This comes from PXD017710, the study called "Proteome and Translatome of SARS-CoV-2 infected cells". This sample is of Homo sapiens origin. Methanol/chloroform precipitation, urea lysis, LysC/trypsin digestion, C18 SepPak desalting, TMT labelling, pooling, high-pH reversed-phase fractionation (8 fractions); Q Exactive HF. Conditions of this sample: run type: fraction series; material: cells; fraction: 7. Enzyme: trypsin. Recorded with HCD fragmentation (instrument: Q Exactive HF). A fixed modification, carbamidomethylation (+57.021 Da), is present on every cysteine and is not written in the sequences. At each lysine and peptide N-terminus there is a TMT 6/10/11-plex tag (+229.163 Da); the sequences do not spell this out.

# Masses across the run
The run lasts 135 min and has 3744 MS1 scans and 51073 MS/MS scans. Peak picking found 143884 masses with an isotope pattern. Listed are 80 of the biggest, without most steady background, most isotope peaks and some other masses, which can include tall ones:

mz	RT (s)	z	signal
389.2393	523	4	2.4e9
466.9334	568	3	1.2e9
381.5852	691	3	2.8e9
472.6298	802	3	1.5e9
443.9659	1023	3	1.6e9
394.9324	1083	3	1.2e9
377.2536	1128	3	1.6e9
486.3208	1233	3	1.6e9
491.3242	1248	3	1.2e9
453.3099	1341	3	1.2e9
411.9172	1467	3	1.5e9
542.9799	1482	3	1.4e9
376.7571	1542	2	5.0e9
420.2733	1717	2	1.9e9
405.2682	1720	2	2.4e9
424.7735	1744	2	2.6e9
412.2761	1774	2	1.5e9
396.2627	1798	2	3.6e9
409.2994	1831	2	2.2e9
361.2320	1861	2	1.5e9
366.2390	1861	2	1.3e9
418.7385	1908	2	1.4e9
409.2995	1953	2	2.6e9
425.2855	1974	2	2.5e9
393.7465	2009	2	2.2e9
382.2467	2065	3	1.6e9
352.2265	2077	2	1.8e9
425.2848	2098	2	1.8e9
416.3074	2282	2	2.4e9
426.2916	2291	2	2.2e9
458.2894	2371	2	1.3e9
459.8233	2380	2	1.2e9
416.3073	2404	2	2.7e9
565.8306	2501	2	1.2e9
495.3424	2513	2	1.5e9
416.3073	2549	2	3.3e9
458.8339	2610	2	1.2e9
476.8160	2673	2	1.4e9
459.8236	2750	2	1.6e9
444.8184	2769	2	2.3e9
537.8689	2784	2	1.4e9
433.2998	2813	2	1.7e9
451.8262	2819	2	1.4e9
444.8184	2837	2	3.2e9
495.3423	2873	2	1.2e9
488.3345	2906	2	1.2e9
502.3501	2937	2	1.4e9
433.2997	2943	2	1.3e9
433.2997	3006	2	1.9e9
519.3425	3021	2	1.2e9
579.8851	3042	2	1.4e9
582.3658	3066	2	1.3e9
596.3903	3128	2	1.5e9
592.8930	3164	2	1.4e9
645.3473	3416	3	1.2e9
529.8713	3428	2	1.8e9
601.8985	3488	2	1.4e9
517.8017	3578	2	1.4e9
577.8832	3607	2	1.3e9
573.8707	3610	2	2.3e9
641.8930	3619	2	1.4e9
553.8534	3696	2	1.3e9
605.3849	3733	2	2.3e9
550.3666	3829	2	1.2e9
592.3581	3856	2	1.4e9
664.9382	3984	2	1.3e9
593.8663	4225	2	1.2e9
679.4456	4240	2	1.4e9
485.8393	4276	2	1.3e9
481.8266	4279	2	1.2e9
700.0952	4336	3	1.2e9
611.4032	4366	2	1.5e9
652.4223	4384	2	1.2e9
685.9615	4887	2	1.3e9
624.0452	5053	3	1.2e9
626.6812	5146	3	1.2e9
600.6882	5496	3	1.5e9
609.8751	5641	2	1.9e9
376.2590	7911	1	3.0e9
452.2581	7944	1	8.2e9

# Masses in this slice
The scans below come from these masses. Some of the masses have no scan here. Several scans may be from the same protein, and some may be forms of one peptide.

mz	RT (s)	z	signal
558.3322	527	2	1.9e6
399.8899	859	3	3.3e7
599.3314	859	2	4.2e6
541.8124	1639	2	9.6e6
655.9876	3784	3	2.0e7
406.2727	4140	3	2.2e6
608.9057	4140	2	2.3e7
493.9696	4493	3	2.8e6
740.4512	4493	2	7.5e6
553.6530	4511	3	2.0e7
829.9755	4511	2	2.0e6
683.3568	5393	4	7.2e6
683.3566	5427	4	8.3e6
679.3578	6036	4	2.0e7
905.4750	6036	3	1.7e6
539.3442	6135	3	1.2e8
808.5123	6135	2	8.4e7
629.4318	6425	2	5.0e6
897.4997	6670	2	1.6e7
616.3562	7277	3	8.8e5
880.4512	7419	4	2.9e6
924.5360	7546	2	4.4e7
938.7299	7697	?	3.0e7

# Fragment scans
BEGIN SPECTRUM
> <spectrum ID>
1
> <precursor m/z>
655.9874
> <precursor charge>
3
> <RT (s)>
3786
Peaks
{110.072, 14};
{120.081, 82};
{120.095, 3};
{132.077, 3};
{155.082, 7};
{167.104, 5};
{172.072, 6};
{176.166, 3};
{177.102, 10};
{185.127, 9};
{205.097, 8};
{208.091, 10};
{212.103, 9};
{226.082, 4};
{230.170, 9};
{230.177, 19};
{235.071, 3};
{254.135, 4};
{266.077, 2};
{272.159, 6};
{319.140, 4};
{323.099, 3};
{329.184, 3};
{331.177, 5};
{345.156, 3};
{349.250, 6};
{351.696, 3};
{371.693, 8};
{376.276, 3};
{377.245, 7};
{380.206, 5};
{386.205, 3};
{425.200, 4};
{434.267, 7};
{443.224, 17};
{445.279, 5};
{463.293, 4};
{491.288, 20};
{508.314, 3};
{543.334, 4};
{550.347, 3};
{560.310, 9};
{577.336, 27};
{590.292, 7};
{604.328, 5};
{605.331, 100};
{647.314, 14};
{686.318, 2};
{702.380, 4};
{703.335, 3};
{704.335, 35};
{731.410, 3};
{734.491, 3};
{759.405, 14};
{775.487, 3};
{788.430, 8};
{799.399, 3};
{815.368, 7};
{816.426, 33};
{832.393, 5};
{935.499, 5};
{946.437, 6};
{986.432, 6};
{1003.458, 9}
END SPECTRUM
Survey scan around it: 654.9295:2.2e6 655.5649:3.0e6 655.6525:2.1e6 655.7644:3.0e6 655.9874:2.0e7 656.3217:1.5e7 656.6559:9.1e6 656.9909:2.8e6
Sequences that fit: none found

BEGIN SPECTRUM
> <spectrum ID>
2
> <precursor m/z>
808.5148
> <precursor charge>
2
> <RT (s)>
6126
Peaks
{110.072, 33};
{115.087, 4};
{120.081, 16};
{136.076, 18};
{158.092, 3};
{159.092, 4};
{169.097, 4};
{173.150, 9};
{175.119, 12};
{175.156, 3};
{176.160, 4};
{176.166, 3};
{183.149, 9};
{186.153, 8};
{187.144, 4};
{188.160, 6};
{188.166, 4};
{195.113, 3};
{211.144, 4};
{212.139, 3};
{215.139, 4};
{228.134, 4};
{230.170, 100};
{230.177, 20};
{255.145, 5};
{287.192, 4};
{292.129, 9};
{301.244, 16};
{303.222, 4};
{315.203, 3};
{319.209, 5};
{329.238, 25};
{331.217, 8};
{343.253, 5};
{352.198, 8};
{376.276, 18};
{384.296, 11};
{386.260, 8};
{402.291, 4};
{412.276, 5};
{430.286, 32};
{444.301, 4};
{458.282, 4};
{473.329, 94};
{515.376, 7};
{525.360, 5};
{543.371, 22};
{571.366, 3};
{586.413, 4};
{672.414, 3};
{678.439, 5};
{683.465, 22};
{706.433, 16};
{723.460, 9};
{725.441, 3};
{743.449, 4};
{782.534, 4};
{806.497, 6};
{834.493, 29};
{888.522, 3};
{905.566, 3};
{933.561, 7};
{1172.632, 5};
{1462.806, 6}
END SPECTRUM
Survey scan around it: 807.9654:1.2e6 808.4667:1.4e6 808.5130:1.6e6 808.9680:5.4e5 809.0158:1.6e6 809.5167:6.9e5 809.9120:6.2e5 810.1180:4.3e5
Sequences that fit:
1. VTIYQVPLPK | almost certain, 99%
Labelled peaks: 136.076 = immonium Y, 183.149 = int. PL-CO, 187.144 = int. TI-CO, 211.144 = int. PL, 215.139 = int. TI, 228.134 = int. QV, 230.170 = intact tag, 292.129 = int. YQ, 301.244 = a1, 329.238 = b1, 376.276 = y1, 402.291 = a2, 412.276 = b2-H2O, 430.286 = b2, 473.329 = y2, 515.376 = a3, 525.360 = b3-H2O, 543.371 = b3, 586.413 = y3, 678.439 = a4, 683.465 = y4, 706.433 = b4, 782.534 = y5, 806.497 = a5, 834.493 = b5, 905.566 = a6, 933.561 = b6

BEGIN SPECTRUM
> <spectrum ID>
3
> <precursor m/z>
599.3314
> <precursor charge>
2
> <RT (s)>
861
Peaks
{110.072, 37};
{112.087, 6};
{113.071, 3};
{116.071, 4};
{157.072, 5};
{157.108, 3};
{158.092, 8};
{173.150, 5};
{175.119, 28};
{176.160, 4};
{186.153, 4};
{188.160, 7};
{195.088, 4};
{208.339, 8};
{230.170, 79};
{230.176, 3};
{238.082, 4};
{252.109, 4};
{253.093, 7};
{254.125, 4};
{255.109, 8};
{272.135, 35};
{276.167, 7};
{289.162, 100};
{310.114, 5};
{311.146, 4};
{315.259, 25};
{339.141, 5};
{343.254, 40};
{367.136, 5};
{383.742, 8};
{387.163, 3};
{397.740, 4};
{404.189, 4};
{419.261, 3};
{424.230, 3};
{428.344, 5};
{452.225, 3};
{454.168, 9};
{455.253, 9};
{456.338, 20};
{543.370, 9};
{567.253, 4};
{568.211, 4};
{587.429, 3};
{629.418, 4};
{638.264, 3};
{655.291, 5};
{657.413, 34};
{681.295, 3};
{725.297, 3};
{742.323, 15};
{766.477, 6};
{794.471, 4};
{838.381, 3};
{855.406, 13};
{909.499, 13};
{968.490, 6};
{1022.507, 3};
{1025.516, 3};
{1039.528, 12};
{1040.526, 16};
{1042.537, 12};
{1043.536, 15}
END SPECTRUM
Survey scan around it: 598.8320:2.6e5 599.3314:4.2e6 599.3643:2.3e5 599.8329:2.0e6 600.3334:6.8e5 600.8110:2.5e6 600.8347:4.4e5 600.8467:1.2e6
Sequences that fit:
1. LISGGHDNR | almost certain, 99%
Labelled peaks: 110.072 = immonium H, 112.087 = immonium R-NH3, 157.108 = y1-H2O, 158.092 = y1-NH3, 175.119 = y1, 195.088 = int. GH, 230.170 = intact tag, 252.109 = int. GGH, 253.093 = int. HD, 272.135 = y2-NH3, 289.162 = y2, 310.114 = int. GHD, 315.259 = a1, 339.141 = int. SGGH, 343.254 = b1, 367.136 = int. HDN, 387.163 = y3-NH3, 397.740 = b6++, 404.189 = y3, 428.344 = a2, 455.253 = b7++, 456.338 = b2, 543.370 = b3, 629.418 = a5, 638.264 = y6-NH3, 655.291 = y6, 657.413 = b5, 725.297 = y7-NH3, 742.323 = y7, 766.477 = a6, 794.471 = b6, 838.381 = y8-NH3, 855.406 = y8, 909.499 = b7

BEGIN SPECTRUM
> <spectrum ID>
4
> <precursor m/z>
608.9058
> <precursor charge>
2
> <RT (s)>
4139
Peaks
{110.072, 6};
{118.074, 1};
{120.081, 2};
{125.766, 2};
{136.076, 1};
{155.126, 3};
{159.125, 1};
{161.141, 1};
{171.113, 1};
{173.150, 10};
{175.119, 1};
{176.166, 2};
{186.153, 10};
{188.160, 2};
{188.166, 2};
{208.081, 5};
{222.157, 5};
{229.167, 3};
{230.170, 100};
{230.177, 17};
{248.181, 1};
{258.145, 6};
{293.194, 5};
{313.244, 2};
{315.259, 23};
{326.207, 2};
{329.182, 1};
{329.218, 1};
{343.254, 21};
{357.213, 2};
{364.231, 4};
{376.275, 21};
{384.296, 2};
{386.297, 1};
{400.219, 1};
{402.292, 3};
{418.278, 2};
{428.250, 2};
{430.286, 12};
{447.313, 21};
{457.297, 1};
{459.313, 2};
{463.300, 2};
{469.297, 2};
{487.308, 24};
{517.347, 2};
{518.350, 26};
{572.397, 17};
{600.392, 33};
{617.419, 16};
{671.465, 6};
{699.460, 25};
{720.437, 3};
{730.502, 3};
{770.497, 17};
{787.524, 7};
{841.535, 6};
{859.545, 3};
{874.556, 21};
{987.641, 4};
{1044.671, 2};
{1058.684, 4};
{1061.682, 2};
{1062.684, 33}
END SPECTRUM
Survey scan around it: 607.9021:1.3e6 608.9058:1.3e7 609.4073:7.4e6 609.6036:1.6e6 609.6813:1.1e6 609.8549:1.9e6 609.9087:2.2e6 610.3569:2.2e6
Sequences that fit:
1. ISGLVAAK | almost certain, 99%
Labelled peaks: 171.113 = int. GL, 230.170 = intact tag, 258.145 = int. SGL, 315.259 = a1, 343.254 = b1, 357.213 = int. SGLV, 376.275 = y1, 402.292 = a2, 430.286 = b2, 447.313 = y2, 459.313 = a3, 469.297 = b3-H2O, 487.308 = b3, 518.350 = y3, 572.397 = a4, 600.392 = b4, 617.419 = y4, 671.465 = a5, 699.460 = b5, 730.502 = y5, 770.497 = b6, 787.524 = y6, 841.535 = b7, 874.556 = y7

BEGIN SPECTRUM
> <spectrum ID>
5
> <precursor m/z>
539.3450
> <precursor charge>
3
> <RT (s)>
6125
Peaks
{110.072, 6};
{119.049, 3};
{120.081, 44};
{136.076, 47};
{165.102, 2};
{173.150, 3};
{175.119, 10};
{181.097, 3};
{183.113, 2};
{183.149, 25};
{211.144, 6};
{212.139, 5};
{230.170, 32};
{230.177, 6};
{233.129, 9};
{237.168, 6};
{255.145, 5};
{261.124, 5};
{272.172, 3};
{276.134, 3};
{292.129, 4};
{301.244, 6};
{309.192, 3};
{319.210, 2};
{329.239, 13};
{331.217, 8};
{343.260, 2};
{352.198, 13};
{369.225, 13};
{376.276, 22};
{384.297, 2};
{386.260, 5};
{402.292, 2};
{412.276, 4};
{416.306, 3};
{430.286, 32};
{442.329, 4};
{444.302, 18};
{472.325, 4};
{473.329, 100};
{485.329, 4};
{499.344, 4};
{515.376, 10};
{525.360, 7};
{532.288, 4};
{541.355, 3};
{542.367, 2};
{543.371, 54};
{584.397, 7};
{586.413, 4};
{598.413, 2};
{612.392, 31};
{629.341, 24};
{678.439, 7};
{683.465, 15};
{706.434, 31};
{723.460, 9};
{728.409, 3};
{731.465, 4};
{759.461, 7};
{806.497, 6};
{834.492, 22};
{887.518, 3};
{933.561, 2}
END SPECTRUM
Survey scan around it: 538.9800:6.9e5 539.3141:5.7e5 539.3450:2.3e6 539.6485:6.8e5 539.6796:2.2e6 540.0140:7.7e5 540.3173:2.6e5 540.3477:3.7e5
Same neutral mass as scan 2, in a different charge state and at about the same time. The peaks in common include scan 2's b3, b4, b5, b6, y1, y2, y3 and y4.
Sequences that fit:
1. VTIYQVPLPK | almost certain, 99%
Labelled peaks: 136.076 = immonium Y, 183.149 = int. PL-CO, 211.144 = int. PL, 230.170 = intact tag, 237.168 = y2++, 292.129 = int. YQ, 301.244 = a1, 329.239 = b1, 376.276 = y1, 402.292 = a2, 412.276 = b2-H2O, 430.286 = b2, 473.329 = y2, 515.376 = a3, 525.360 = b3-H2O, 543.371 = b3, 586.413 = y3, 678.439 = a4, 683.465 = y4, 706.434 = b4, 806.497 = a5, 834.492 = b5, 933.561 = b6

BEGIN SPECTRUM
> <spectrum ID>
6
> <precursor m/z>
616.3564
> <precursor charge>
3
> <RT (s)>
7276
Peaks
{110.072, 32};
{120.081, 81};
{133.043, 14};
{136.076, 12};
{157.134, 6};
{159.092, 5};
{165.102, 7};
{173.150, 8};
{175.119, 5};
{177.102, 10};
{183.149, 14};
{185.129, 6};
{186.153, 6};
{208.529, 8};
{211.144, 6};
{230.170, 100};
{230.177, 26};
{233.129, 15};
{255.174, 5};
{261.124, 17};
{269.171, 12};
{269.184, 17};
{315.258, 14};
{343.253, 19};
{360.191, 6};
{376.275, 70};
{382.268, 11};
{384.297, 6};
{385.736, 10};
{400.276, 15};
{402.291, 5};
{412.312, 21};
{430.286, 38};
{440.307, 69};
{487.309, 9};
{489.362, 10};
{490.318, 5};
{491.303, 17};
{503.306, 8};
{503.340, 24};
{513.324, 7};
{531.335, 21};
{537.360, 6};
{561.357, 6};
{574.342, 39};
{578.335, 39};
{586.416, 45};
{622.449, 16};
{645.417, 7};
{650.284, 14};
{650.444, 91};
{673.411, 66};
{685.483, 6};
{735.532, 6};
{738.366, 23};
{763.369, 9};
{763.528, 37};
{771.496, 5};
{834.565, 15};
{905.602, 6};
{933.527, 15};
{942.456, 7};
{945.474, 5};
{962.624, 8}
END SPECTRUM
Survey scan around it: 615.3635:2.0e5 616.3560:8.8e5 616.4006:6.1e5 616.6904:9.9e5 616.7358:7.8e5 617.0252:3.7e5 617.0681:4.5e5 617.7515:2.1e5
Sequences that fit:
1. PIPILAAGFCSDK | almost certain, 99%
Labelled peaks: 120.081 = immonium F, 133.043 = immonium C(cam), 230.170 = intact tag, 376.275 = y1, 412.312 = a2, 440.307 = b2, 491.303 = y2, 537.360 = b3, 578.335 = y3, 622.449 = a4, 650.444 = b4, 735.532 = a5, 738.366 = y4, 763.528 = b5, 834.565 = b6, 905.602 = b7, 942.456 = y6, 962.624 = b8

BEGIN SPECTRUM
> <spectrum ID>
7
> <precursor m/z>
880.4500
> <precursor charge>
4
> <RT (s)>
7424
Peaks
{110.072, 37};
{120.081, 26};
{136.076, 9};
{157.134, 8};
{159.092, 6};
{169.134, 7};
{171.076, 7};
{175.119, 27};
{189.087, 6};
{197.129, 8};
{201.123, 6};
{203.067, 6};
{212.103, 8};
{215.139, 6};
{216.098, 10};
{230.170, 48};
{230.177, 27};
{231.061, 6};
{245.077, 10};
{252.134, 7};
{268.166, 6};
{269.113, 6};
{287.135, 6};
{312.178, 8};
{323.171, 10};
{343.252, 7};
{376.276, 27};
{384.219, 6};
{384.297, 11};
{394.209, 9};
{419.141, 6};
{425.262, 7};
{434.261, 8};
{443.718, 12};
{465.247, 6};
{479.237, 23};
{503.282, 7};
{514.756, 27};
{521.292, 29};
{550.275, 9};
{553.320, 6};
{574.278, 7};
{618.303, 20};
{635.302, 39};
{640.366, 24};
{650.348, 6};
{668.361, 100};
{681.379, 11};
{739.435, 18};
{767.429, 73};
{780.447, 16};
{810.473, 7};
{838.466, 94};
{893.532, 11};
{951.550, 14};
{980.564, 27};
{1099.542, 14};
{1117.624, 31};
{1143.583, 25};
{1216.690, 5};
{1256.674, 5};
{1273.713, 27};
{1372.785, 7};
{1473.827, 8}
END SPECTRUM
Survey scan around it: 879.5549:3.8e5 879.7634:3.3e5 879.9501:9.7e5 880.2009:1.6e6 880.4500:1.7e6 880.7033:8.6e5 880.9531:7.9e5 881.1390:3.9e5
Sequences that fit: not identified

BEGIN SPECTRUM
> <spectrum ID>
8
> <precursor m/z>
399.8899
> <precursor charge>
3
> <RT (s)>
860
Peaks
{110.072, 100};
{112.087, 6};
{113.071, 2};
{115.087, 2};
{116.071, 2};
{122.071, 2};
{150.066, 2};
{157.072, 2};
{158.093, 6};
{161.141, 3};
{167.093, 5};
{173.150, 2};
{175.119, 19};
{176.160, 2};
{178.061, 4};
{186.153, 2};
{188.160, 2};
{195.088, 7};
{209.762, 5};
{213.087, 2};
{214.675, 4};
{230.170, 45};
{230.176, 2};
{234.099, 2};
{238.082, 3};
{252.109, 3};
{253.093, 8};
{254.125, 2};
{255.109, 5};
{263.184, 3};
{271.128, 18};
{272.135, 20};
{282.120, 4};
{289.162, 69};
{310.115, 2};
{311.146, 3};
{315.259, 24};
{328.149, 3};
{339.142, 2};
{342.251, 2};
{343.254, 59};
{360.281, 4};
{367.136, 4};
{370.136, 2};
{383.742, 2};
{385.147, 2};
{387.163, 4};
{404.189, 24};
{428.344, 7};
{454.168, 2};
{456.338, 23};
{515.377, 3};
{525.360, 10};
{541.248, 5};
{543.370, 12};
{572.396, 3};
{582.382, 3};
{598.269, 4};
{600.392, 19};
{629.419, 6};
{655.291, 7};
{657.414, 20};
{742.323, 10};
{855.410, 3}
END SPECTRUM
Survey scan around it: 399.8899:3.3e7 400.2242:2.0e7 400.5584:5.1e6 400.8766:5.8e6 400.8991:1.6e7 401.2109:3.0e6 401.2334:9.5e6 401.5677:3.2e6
Same neutral mass as scan 3, at another charge and at about the same time. Recurring here: that scan's b3, b5, y1, y2, y3, y6, y7 and y8.
Sequences that fit:
1. LISGGHDNR | almost certain, 99%
Labelled peaks: 110.072 = immonium H, 112.087 = immonium R-NH3, 158.093 = y1-NH3, 167.093 = int. GH-CO, 175.119 = y1, 195.088 = int. GH, 230.170 = intact tag, 252.109 = int. GGH, 253.093 = int. HD, 271.128 = y4++, 272.135 = y2-NH3, 289.162 = y2, 310.115 = int. GHD, 315.259 = a1, 328.149 = y6++, 339.142 = int. SGGH, 343.254 = b1, 367.136 = int. HDN, 387.163 = y3-NH3, 404.189 = y3, 428.344 = a2, 456.338 = b2, 515.377 = a3, 525.360 = b3-H2O, 541.248 = y4, 543.370 = b3, 572.396 = a4, 582.382 = b4-H2O, 598.269 = y5, 600.392 = b4, 629.419 = a5, 655.291 = y6, 657.414 = b5, 742.323 = y7, 855.410 = y8

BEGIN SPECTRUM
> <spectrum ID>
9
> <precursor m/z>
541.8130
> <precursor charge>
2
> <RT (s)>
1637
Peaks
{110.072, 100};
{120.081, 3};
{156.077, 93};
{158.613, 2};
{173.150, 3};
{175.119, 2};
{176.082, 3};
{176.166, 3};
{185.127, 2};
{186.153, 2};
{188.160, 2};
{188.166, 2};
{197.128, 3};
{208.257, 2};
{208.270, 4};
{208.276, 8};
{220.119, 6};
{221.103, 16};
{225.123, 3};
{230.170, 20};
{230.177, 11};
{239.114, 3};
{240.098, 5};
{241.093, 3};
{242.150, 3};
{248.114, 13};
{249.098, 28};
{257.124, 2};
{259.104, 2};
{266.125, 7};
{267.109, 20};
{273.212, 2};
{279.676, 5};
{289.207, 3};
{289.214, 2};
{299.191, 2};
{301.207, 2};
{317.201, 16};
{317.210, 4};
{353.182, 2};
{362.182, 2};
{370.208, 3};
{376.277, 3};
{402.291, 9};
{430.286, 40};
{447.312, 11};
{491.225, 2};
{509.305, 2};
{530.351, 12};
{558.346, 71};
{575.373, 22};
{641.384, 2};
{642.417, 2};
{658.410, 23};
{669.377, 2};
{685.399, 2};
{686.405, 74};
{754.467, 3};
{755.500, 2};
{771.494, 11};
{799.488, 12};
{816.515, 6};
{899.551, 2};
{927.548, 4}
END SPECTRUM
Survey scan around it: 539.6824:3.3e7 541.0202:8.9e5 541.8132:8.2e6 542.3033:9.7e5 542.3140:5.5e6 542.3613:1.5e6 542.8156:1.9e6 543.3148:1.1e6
Sequences that fit:
1. SLQQLQH | almost certain, 99%
Labelled peaks: 110.072 = immonium H, 156.077 = y1, 230.170 = intact tag, 242.150 = int. LQ, 257.124 = int. QQ, 266.125 = y2-H2O, 267.109 = y2-NH3, 289.207 = a1, 317.201 = b1, 370.208 = int. LQQ, 402.291 = a2, 430.286 = b2, 530.351 = a3, 558.346 = b3, 658.410 = a4, 669.377 = b4-NH3, 686.405 = b4, 771.494 = a5, 799.488 = b5, 899.551 = a6, 927.548 = b6

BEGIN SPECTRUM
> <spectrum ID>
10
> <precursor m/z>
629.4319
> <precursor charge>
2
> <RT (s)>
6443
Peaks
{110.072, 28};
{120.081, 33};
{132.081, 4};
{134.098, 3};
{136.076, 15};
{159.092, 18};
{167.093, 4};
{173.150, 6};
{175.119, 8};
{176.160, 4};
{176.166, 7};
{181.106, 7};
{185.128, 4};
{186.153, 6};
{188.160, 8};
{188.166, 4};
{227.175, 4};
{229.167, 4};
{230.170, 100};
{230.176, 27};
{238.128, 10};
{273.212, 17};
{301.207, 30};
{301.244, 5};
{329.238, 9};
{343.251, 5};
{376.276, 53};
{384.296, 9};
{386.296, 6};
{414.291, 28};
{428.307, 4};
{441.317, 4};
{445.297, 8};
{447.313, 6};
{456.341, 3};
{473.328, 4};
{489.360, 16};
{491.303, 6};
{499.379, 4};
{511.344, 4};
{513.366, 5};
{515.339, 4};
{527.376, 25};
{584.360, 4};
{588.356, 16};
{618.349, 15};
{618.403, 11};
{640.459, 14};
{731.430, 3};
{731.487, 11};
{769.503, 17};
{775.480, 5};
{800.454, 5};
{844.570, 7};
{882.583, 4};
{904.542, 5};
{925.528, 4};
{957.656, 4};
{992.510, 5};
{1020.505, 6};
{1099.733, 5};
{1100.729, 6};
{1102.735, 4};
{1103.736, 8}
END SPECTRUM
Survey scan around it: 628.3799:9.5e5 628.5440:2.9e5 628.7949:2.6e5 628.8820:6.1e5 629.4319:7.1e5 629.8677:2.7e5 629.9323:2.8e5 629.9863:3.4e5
Sequences that fit:
1. ALLLELK | almost certain, 99%
Labelled peaks: 230.170 = intact tag, 273.212 = a1, 301.207 = b1, 376.276 = y1, 386.296 = a2, 414.291 = b2, 489.360 = y2, 499.379 = a3, 527.376 = b3, 618.403 = y3, 640.459 = b4, 731.487 = y4, 769.503 = b5, 844.570 = y5, 882.583 = b6, 957.656 = y6

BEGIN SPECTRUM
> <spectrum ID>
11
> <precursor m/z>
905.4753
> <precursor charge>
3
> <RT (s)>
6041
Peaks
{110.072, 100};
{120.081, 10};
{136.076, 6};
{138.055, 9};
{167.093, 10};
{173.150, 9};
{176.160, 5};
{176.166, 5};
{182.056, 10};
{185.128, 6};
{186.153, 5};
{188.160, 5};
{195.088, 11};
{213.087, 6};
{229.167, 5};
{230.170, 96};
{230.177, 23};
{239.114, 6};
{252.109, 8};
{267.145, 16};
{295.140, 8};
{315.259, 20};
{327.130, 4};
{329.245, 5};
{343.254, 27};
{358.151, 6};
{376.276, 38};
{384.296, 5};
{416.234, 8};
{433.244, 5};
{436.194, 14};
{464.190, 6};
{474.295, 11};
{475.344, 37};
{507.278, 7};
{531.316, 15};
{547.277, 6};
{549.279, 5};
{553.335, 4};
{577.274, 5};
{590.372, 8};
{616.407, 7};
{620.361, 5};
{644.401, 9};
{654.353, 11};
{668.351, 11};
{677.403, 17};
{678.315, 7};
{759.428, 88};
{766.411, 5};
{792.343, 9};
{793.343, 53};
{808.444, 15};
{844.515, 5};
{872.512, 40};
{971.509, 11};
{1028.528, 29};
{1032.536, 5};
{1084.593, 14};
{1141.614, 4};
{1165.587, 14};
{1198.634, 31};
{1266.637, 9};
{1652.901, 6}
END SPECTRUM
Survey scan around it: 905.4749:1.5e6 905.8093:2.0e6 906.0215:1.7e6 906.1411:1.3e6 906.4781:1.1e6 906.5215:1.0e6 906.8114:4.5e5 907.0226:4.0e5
Sequences that fit:
1. IMGLDLPDGGHLTHGYMSDVK | almost certain, 99%
Labelled peaks: 110.072 = immonium H, 136.076 = immonium Y, 167.093 = int. GH-CO, 195.088 = int. GH, 213.087 = int. PD, 230.170 = intact tag, 239.114 = int. TH, 252.109 = int. GGH, 315.259 = a1, 327.130 = int. PDGG, 343.254 = b1, 358.151 = int. HGY, 376.276 = y1, 464.190 = int. PDGGH, 474.295 = b2, 475.344 = y2, 531.316 = b3, 577.274 = int. PDGGHL, 590.372 = y3, 616.407 = a4, 644.401 = b4, 668.351 = b11++, 677.403 = y4, 759.428 = b5, 766.411 = b13-H2O++, 808.444 = y5, 844.515 = a6, 872.512 = b6, 971.509 = y6, 1028.528 = y7, 1084.593 = b8, 1141.614 = b9, 1165.587 = y8, 1198.634 = b10, 1266.637 = y9

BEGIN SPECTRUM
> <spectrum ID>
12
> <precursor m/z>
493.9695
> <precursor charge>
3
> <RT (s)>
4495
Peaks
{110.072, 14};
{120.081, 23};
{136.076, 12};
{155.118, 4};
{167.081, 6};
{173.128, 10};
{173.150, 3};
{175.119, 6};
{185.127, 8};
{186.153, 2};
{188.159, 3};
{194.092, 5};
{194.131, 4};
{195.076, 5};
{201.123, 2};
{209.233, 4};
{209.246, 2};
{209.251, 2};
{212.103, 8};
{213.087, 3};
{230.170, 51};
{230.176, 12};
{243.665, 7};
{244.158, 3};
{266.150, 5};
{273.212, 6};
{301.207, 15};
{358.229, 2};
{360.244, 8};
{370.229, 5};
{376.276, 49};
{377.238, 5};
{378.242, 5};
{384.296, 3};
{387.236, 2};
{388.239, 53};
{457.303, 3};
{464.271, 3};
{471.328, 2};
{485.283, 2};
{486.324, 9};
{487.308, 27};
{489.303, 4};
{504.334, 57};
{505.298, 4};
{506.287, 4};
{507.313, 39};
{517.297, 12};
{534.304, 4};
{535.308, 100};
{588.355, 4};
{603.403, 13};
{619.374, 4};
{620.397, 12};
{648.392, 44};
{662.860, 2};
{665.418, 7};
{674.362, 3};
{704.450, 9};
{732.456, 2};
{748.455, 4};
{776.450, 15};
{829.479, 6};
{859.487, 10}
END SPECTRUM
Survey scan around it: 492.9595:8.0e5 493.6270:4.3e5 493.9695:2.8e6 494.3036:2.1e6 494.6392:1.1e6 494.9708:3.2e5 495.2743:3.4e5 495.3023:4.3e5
Sequences that fit:
1. ASFLQTVQK | almost certain, 99%
Labelled peaks: 120.081 = immonium F, 173.128 = int. TV-CO, 201.123 = int. TV, 230.170 = intact tag, 244.158 = y2-NH3++, 273.212 = a1, 301.207 = b1, 360.244 = a2, 370.229 = b2-H2O, 376.276 = y1, 388.239 = b2, 486.324 = y2-H2O, 487.308 = y2-NH3, 504.334 = y2, 507.313 = a3, 517.297 = b3-H2O, 535.308 = b3, 603.403 = y3, 620.397 = a4, 648.392 = b4, 704.450 = y4, 748.455 = a5, 776.450 = b5, 859.487 = b6-H2O

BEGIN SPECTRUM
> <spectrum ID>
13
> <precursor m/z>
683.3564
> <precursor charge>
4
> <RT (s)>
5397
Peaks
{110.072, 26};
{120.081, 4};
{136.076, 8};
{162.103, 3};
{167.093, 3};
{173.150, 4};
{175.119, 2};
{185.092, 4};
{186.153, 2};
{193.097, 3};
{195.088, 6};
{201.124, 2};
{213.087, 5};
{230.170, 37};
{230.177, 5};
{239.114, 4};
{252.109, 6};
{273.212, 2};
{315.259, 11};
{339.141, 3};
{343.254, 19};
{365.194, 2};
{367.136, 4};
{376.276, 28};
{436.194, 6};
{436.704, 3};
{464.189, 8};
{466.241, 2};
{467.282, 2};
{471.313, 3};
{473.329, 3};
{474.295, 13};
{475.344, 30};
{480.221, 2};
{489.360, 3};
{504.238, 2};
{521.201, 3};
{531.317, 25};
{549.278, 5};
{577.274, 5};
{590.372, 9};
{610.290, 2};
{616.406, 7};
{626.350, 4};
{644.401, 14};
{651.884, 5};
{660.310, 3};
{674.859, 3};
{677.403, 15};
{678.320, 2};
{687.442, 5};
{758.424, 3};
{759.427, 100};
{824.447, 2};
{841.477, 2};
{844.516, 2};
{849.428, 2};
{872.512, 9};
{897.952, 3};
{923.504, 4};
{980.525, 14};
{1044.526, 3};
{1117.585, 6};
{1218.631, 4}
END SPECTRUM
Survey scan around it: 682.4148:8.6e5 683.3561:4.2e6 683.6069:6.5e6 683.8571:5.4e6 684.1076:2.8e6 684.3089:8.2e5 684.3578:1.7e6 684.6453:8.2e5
Relative to scan 11, this peptide measures about 15.99 Da heavier. Shared peaks include scan 11's b3, b4, b5, b6, y1, y2, y3 and y4. Shifted by that mass: that scan's y5 to 824.447, y7 to 1044.526.
Sequences that fit:
1. IMGLDLPDGGHLTHGYM[Oxidation]SDVK | almost certain, 99%
Labelled peaks: 110.072 = immonium H, 136.076 = immonium Y, 167.093 = int. GH-CO, 185.092 = int. PD-CO, 195.088 = int. GH, 213.087 = int. PD, 230.170 = intact tag, 239.114 = int. TH, 252.109 = int. GGH, 315.259 = a1, 343.254 = b1, 365.194 = int. GGHL, 367.136 = int. DGGH, 376.276 = y1, 464.189 = int. PDGGH, 474.295 = b2, 475.344 = y2, 531.317 = b3, 577.274 = int. PDGGHL, 590.372 = y3, 616.406 = a4, 644.401 = b4, 677.403 = y4, 759.427 = b5, 824.447 = y5, 844.516 = a6, 872.512 = b6, 923.504 = y6-CH4SO, 980.525 = y7-CH4SO, 1044.526 = y7, 1117.585 = y8-CH4SO, 1218.631 = y9-CH4SO

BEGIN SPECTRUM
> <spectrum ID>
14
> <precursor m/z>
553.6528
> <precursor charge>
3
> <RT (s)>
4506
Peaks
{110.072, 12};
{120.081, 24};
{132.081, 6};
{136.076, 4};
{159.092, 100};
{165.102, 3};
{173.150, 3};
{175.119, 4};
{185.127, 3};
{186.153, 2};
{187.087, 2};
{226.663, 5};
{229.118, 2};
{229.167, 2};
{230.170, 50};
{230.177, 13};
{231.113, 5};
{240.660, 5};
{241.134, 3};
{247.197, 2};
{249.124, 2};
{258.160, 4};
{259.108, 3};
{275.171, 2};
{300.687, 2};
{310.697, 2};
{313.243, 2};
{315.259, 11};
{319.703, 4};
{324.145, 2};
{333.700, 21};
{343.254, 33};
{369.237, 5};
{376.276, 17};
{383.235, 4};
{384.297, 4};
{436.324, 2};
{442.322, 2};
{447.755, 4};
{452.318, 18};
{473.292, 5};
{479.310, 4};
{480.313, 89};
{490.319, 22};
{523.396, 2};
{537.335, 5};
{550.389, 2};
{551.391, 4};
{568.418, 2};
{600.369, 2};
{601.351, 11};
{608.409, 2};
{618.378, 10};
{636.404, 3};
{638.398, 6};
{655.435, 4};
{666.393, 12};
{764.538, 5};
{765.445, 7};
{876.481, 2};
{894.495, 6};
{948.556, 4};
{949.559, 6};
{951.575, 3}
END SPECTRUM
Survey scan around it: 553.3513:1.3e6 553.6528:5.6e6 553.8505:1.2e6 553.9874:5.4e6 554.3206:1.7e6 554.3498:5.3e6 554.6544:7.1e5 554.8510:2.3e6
Sequences that fit:
1. LHWVEFQNK | almost certain, 99%
Labelled peaks: 110.072 = immonium H, 120.081 = immonium F, 159.092 = immonium W, 229.118 = int. VE, 230.170 = intact tag, 240.660 = b2++, 315.259 = a1, 324.145 = int. HW, 333.700 = b3++, 343.254 = b1, 376.276 = y1, 383.235 = b4++, 447.755 = b5++, 452.318 = a2, 473.292 = y2-NH3, 480.313 = b2, 490.319 = y2, 600.369 = y3-H2O, 601.351 = y3-NH3, 618.378 = y3, 638.398 = a3, 666.393 = b3, 765.445 = y4

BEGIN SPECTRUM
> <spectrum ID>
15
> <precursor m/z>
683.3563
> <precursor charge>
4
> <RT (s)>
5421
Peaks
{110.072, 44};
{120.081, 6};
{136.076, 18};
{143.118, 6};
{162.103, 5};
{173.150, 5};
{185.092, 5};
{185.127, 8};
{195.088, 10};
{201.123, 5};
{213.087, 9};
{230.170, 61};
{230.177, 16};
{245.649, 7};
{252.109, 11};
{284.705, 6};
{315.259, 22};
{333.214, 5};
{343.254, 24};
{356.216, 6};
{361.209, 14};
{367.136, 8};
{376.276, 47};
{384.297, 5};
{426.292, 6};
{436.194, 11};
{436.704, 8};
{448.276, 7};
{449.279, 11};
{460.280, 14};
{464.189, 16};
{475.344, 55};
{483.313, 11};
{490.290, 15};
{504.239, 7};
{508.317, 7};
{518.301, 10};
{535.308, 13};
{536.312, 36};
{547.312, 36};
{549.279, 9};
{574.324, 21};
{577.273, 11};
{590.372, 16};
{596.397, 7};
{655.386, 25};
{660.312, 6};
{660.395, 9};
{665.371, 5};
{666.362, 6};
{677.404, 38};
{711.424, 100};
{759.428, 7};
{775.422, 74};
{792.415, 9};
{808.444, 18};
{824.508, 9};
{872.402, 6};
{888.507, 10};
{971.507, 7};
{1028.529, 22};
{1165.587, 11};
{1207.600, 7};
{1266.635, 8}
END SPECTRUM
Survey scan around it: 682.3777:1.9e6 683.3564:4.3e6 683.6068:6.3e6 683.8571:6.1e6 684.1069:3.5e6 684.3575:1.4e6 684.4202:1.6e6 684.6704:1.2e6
The same precursor as scan 13 and at about the same time. A modification may sit on another residue here, which would move the fragments between the two sites. Recurring here: scan 13's b1, y1, y2, y3 and y4.
Sequences that fit:
1. IM[Oxidation]GLDLPDGGHLTHGYMSDVK | almost certain, 99%
Labelled peaks: 110.072 = immonium H, 136.076 = immonium Y, 185.092 = int. PD-CO, 195.088 = int. GH, 213.087 = int. PD, 230.170 = intact tag, 252.109 = int. GGH, 315.259 = a1, 343.254 = b1, 367.136 = int. DGGH, 376.276 = y1, 426.292 = b2-CH4SO, 464.189 = int. PDGGH, 475.344 = y2, 483.313 = b3-CH4SO, 490.290 = b2, 547.312 = b3, 577.273 = int. PDGGHL, 590.372 = y3, 596.397 = b4-CH4SO, 660.395 = b4, 677.404 = y4, 711.424 = b5-CH4SO, 775.422 = b5, 808.444 = y5, 824.508 = b6-CH4SO, 888.507 = b6, 971.507 = y6, 1028.529 = y7, 1165.587 = y8, 1266.635 = y9

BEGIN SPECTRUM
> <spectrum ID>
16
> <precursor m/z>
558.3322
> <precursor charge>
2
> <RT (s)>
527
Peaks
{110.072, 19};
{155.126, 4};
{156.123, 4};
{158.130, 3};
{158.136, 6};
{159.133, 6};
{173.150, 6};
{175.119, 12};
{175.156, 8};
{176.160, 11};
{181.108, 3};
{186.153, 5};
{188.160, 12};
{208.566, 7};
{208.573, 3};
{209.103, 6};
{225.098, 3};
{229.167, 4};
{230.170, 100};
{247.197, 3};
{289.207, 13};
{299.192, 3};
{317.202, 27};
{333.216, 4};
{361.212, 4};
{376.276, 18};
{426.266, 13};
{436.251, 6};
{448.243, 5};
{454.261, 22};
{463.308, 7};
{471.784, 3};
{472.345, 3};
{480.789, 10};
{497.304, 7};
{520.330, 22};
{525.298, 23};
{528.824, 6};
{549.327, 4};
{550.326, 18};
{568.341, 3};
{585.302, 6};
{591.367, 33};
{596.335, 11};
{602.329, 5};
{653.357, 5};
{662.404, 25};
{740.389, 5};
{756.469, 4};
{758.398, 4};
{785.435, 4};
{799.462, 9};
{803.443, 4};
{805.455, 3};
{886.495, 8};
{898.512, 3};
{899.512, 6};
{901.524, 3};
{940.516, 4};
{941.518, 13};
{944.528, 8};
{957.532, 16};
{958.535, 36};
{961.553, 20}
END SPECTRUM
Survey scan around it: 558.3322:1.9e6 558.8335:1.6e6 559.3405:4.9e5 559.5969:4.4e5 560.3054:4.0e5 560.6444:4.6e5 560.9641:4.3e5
Sequences that fit:
1. SHAAGSK | almost certain, 99%
Labelled peaks: 110.072 = immonium H, 230.170 = intact tag, 289.207 = a1, 317.202 = b1, 376.276 = y1, 426.266 = a2, 436.251 = b2-H2O, 454.261 = b2, 463.308 = y2, 497.304 = a3, 520.330 = y3, 525.298 = b3, 549.327 = prec-H2O++, 568.341 = a4, 591.367 = y4, 596.335 = b4, 653.357 = b5, 662.404 = y5, 740.389 = b6, 799.462 = y6

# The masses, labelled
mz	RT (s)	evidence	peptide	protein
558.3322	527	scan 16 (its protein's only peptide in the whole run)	SHAAGSK	IMUP (rests on one peptide)
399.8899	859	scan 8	LISGGHDNR	WDR43
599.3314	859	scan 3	LISGGHDNR	WDR43
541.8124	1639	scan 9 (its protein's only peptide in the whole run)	SLQQLQH	ZNRD2 (rests on one peptide)
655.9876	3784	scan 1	unknown	-
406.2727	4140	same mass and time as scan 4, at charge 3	ISGLVAAK	SHMT2
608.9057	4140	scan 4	ISGLVAAK	SHMT2
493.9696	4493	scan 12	ASFLQTVQK	ECSIT
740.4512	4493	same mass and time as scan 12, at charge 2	ASFLQTVQK	ECSIT
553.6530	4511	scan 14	LHWVEFQNK	ATP6V0A1 (or a close relative)
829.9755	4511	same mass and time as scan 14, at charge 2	LHWVEFQNK	ATP6V0A1 (or a close relative)
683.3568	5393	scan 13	IMGLDLPDGGHLTHGYM[Oxidation]SDVK	SHMT2
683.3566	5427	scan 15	IM[Oxidation]GLDLPDGGHLTHGYMSDVK	SHMT2
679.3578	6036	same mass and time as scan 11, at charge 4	IMGLDLPDGGHLTHGYMSDVK	SHMT2
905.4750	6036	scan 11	IMGLDLPDGGHLTHGYMSDVK	SHMT2
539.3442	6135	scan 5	VTIYQVPLPK	ECSIT
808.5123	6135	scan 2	VTIYQVPLPK	ECSIT
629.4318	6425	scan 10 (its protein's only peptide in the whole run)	ALLLELK	CDC34 (rests on one peptide)
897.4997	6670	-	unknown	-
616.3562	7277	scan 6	PIPILAAGFCSDK	WDR43
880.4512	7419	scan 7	unknown	-
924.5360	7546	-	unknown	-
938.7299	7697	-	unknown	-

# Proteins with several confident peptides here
- Scans 2, 5 and 12: 2 peptides of Evolutionarily conserved signaling intermediate in Toll pathway, mitochondrial (ECSIT, Q9BQ95). These scans cover residues 87-95 and 242-251 of its 431 residues.
- Scans 3, 6 and 8: 2 peptides of WD repeat-containing protein 43 (WDR43, Q15061). These scans cover residues 120-128 and 332-344 of its 677 residues.
- Scans 4, 11, 13 and 15: 2 peptides of Serine hydroxymethyltransferase, mitochondrial (SHMT2, P34897). These scans cover residues 161-181 and 255-262 of its 504 residues.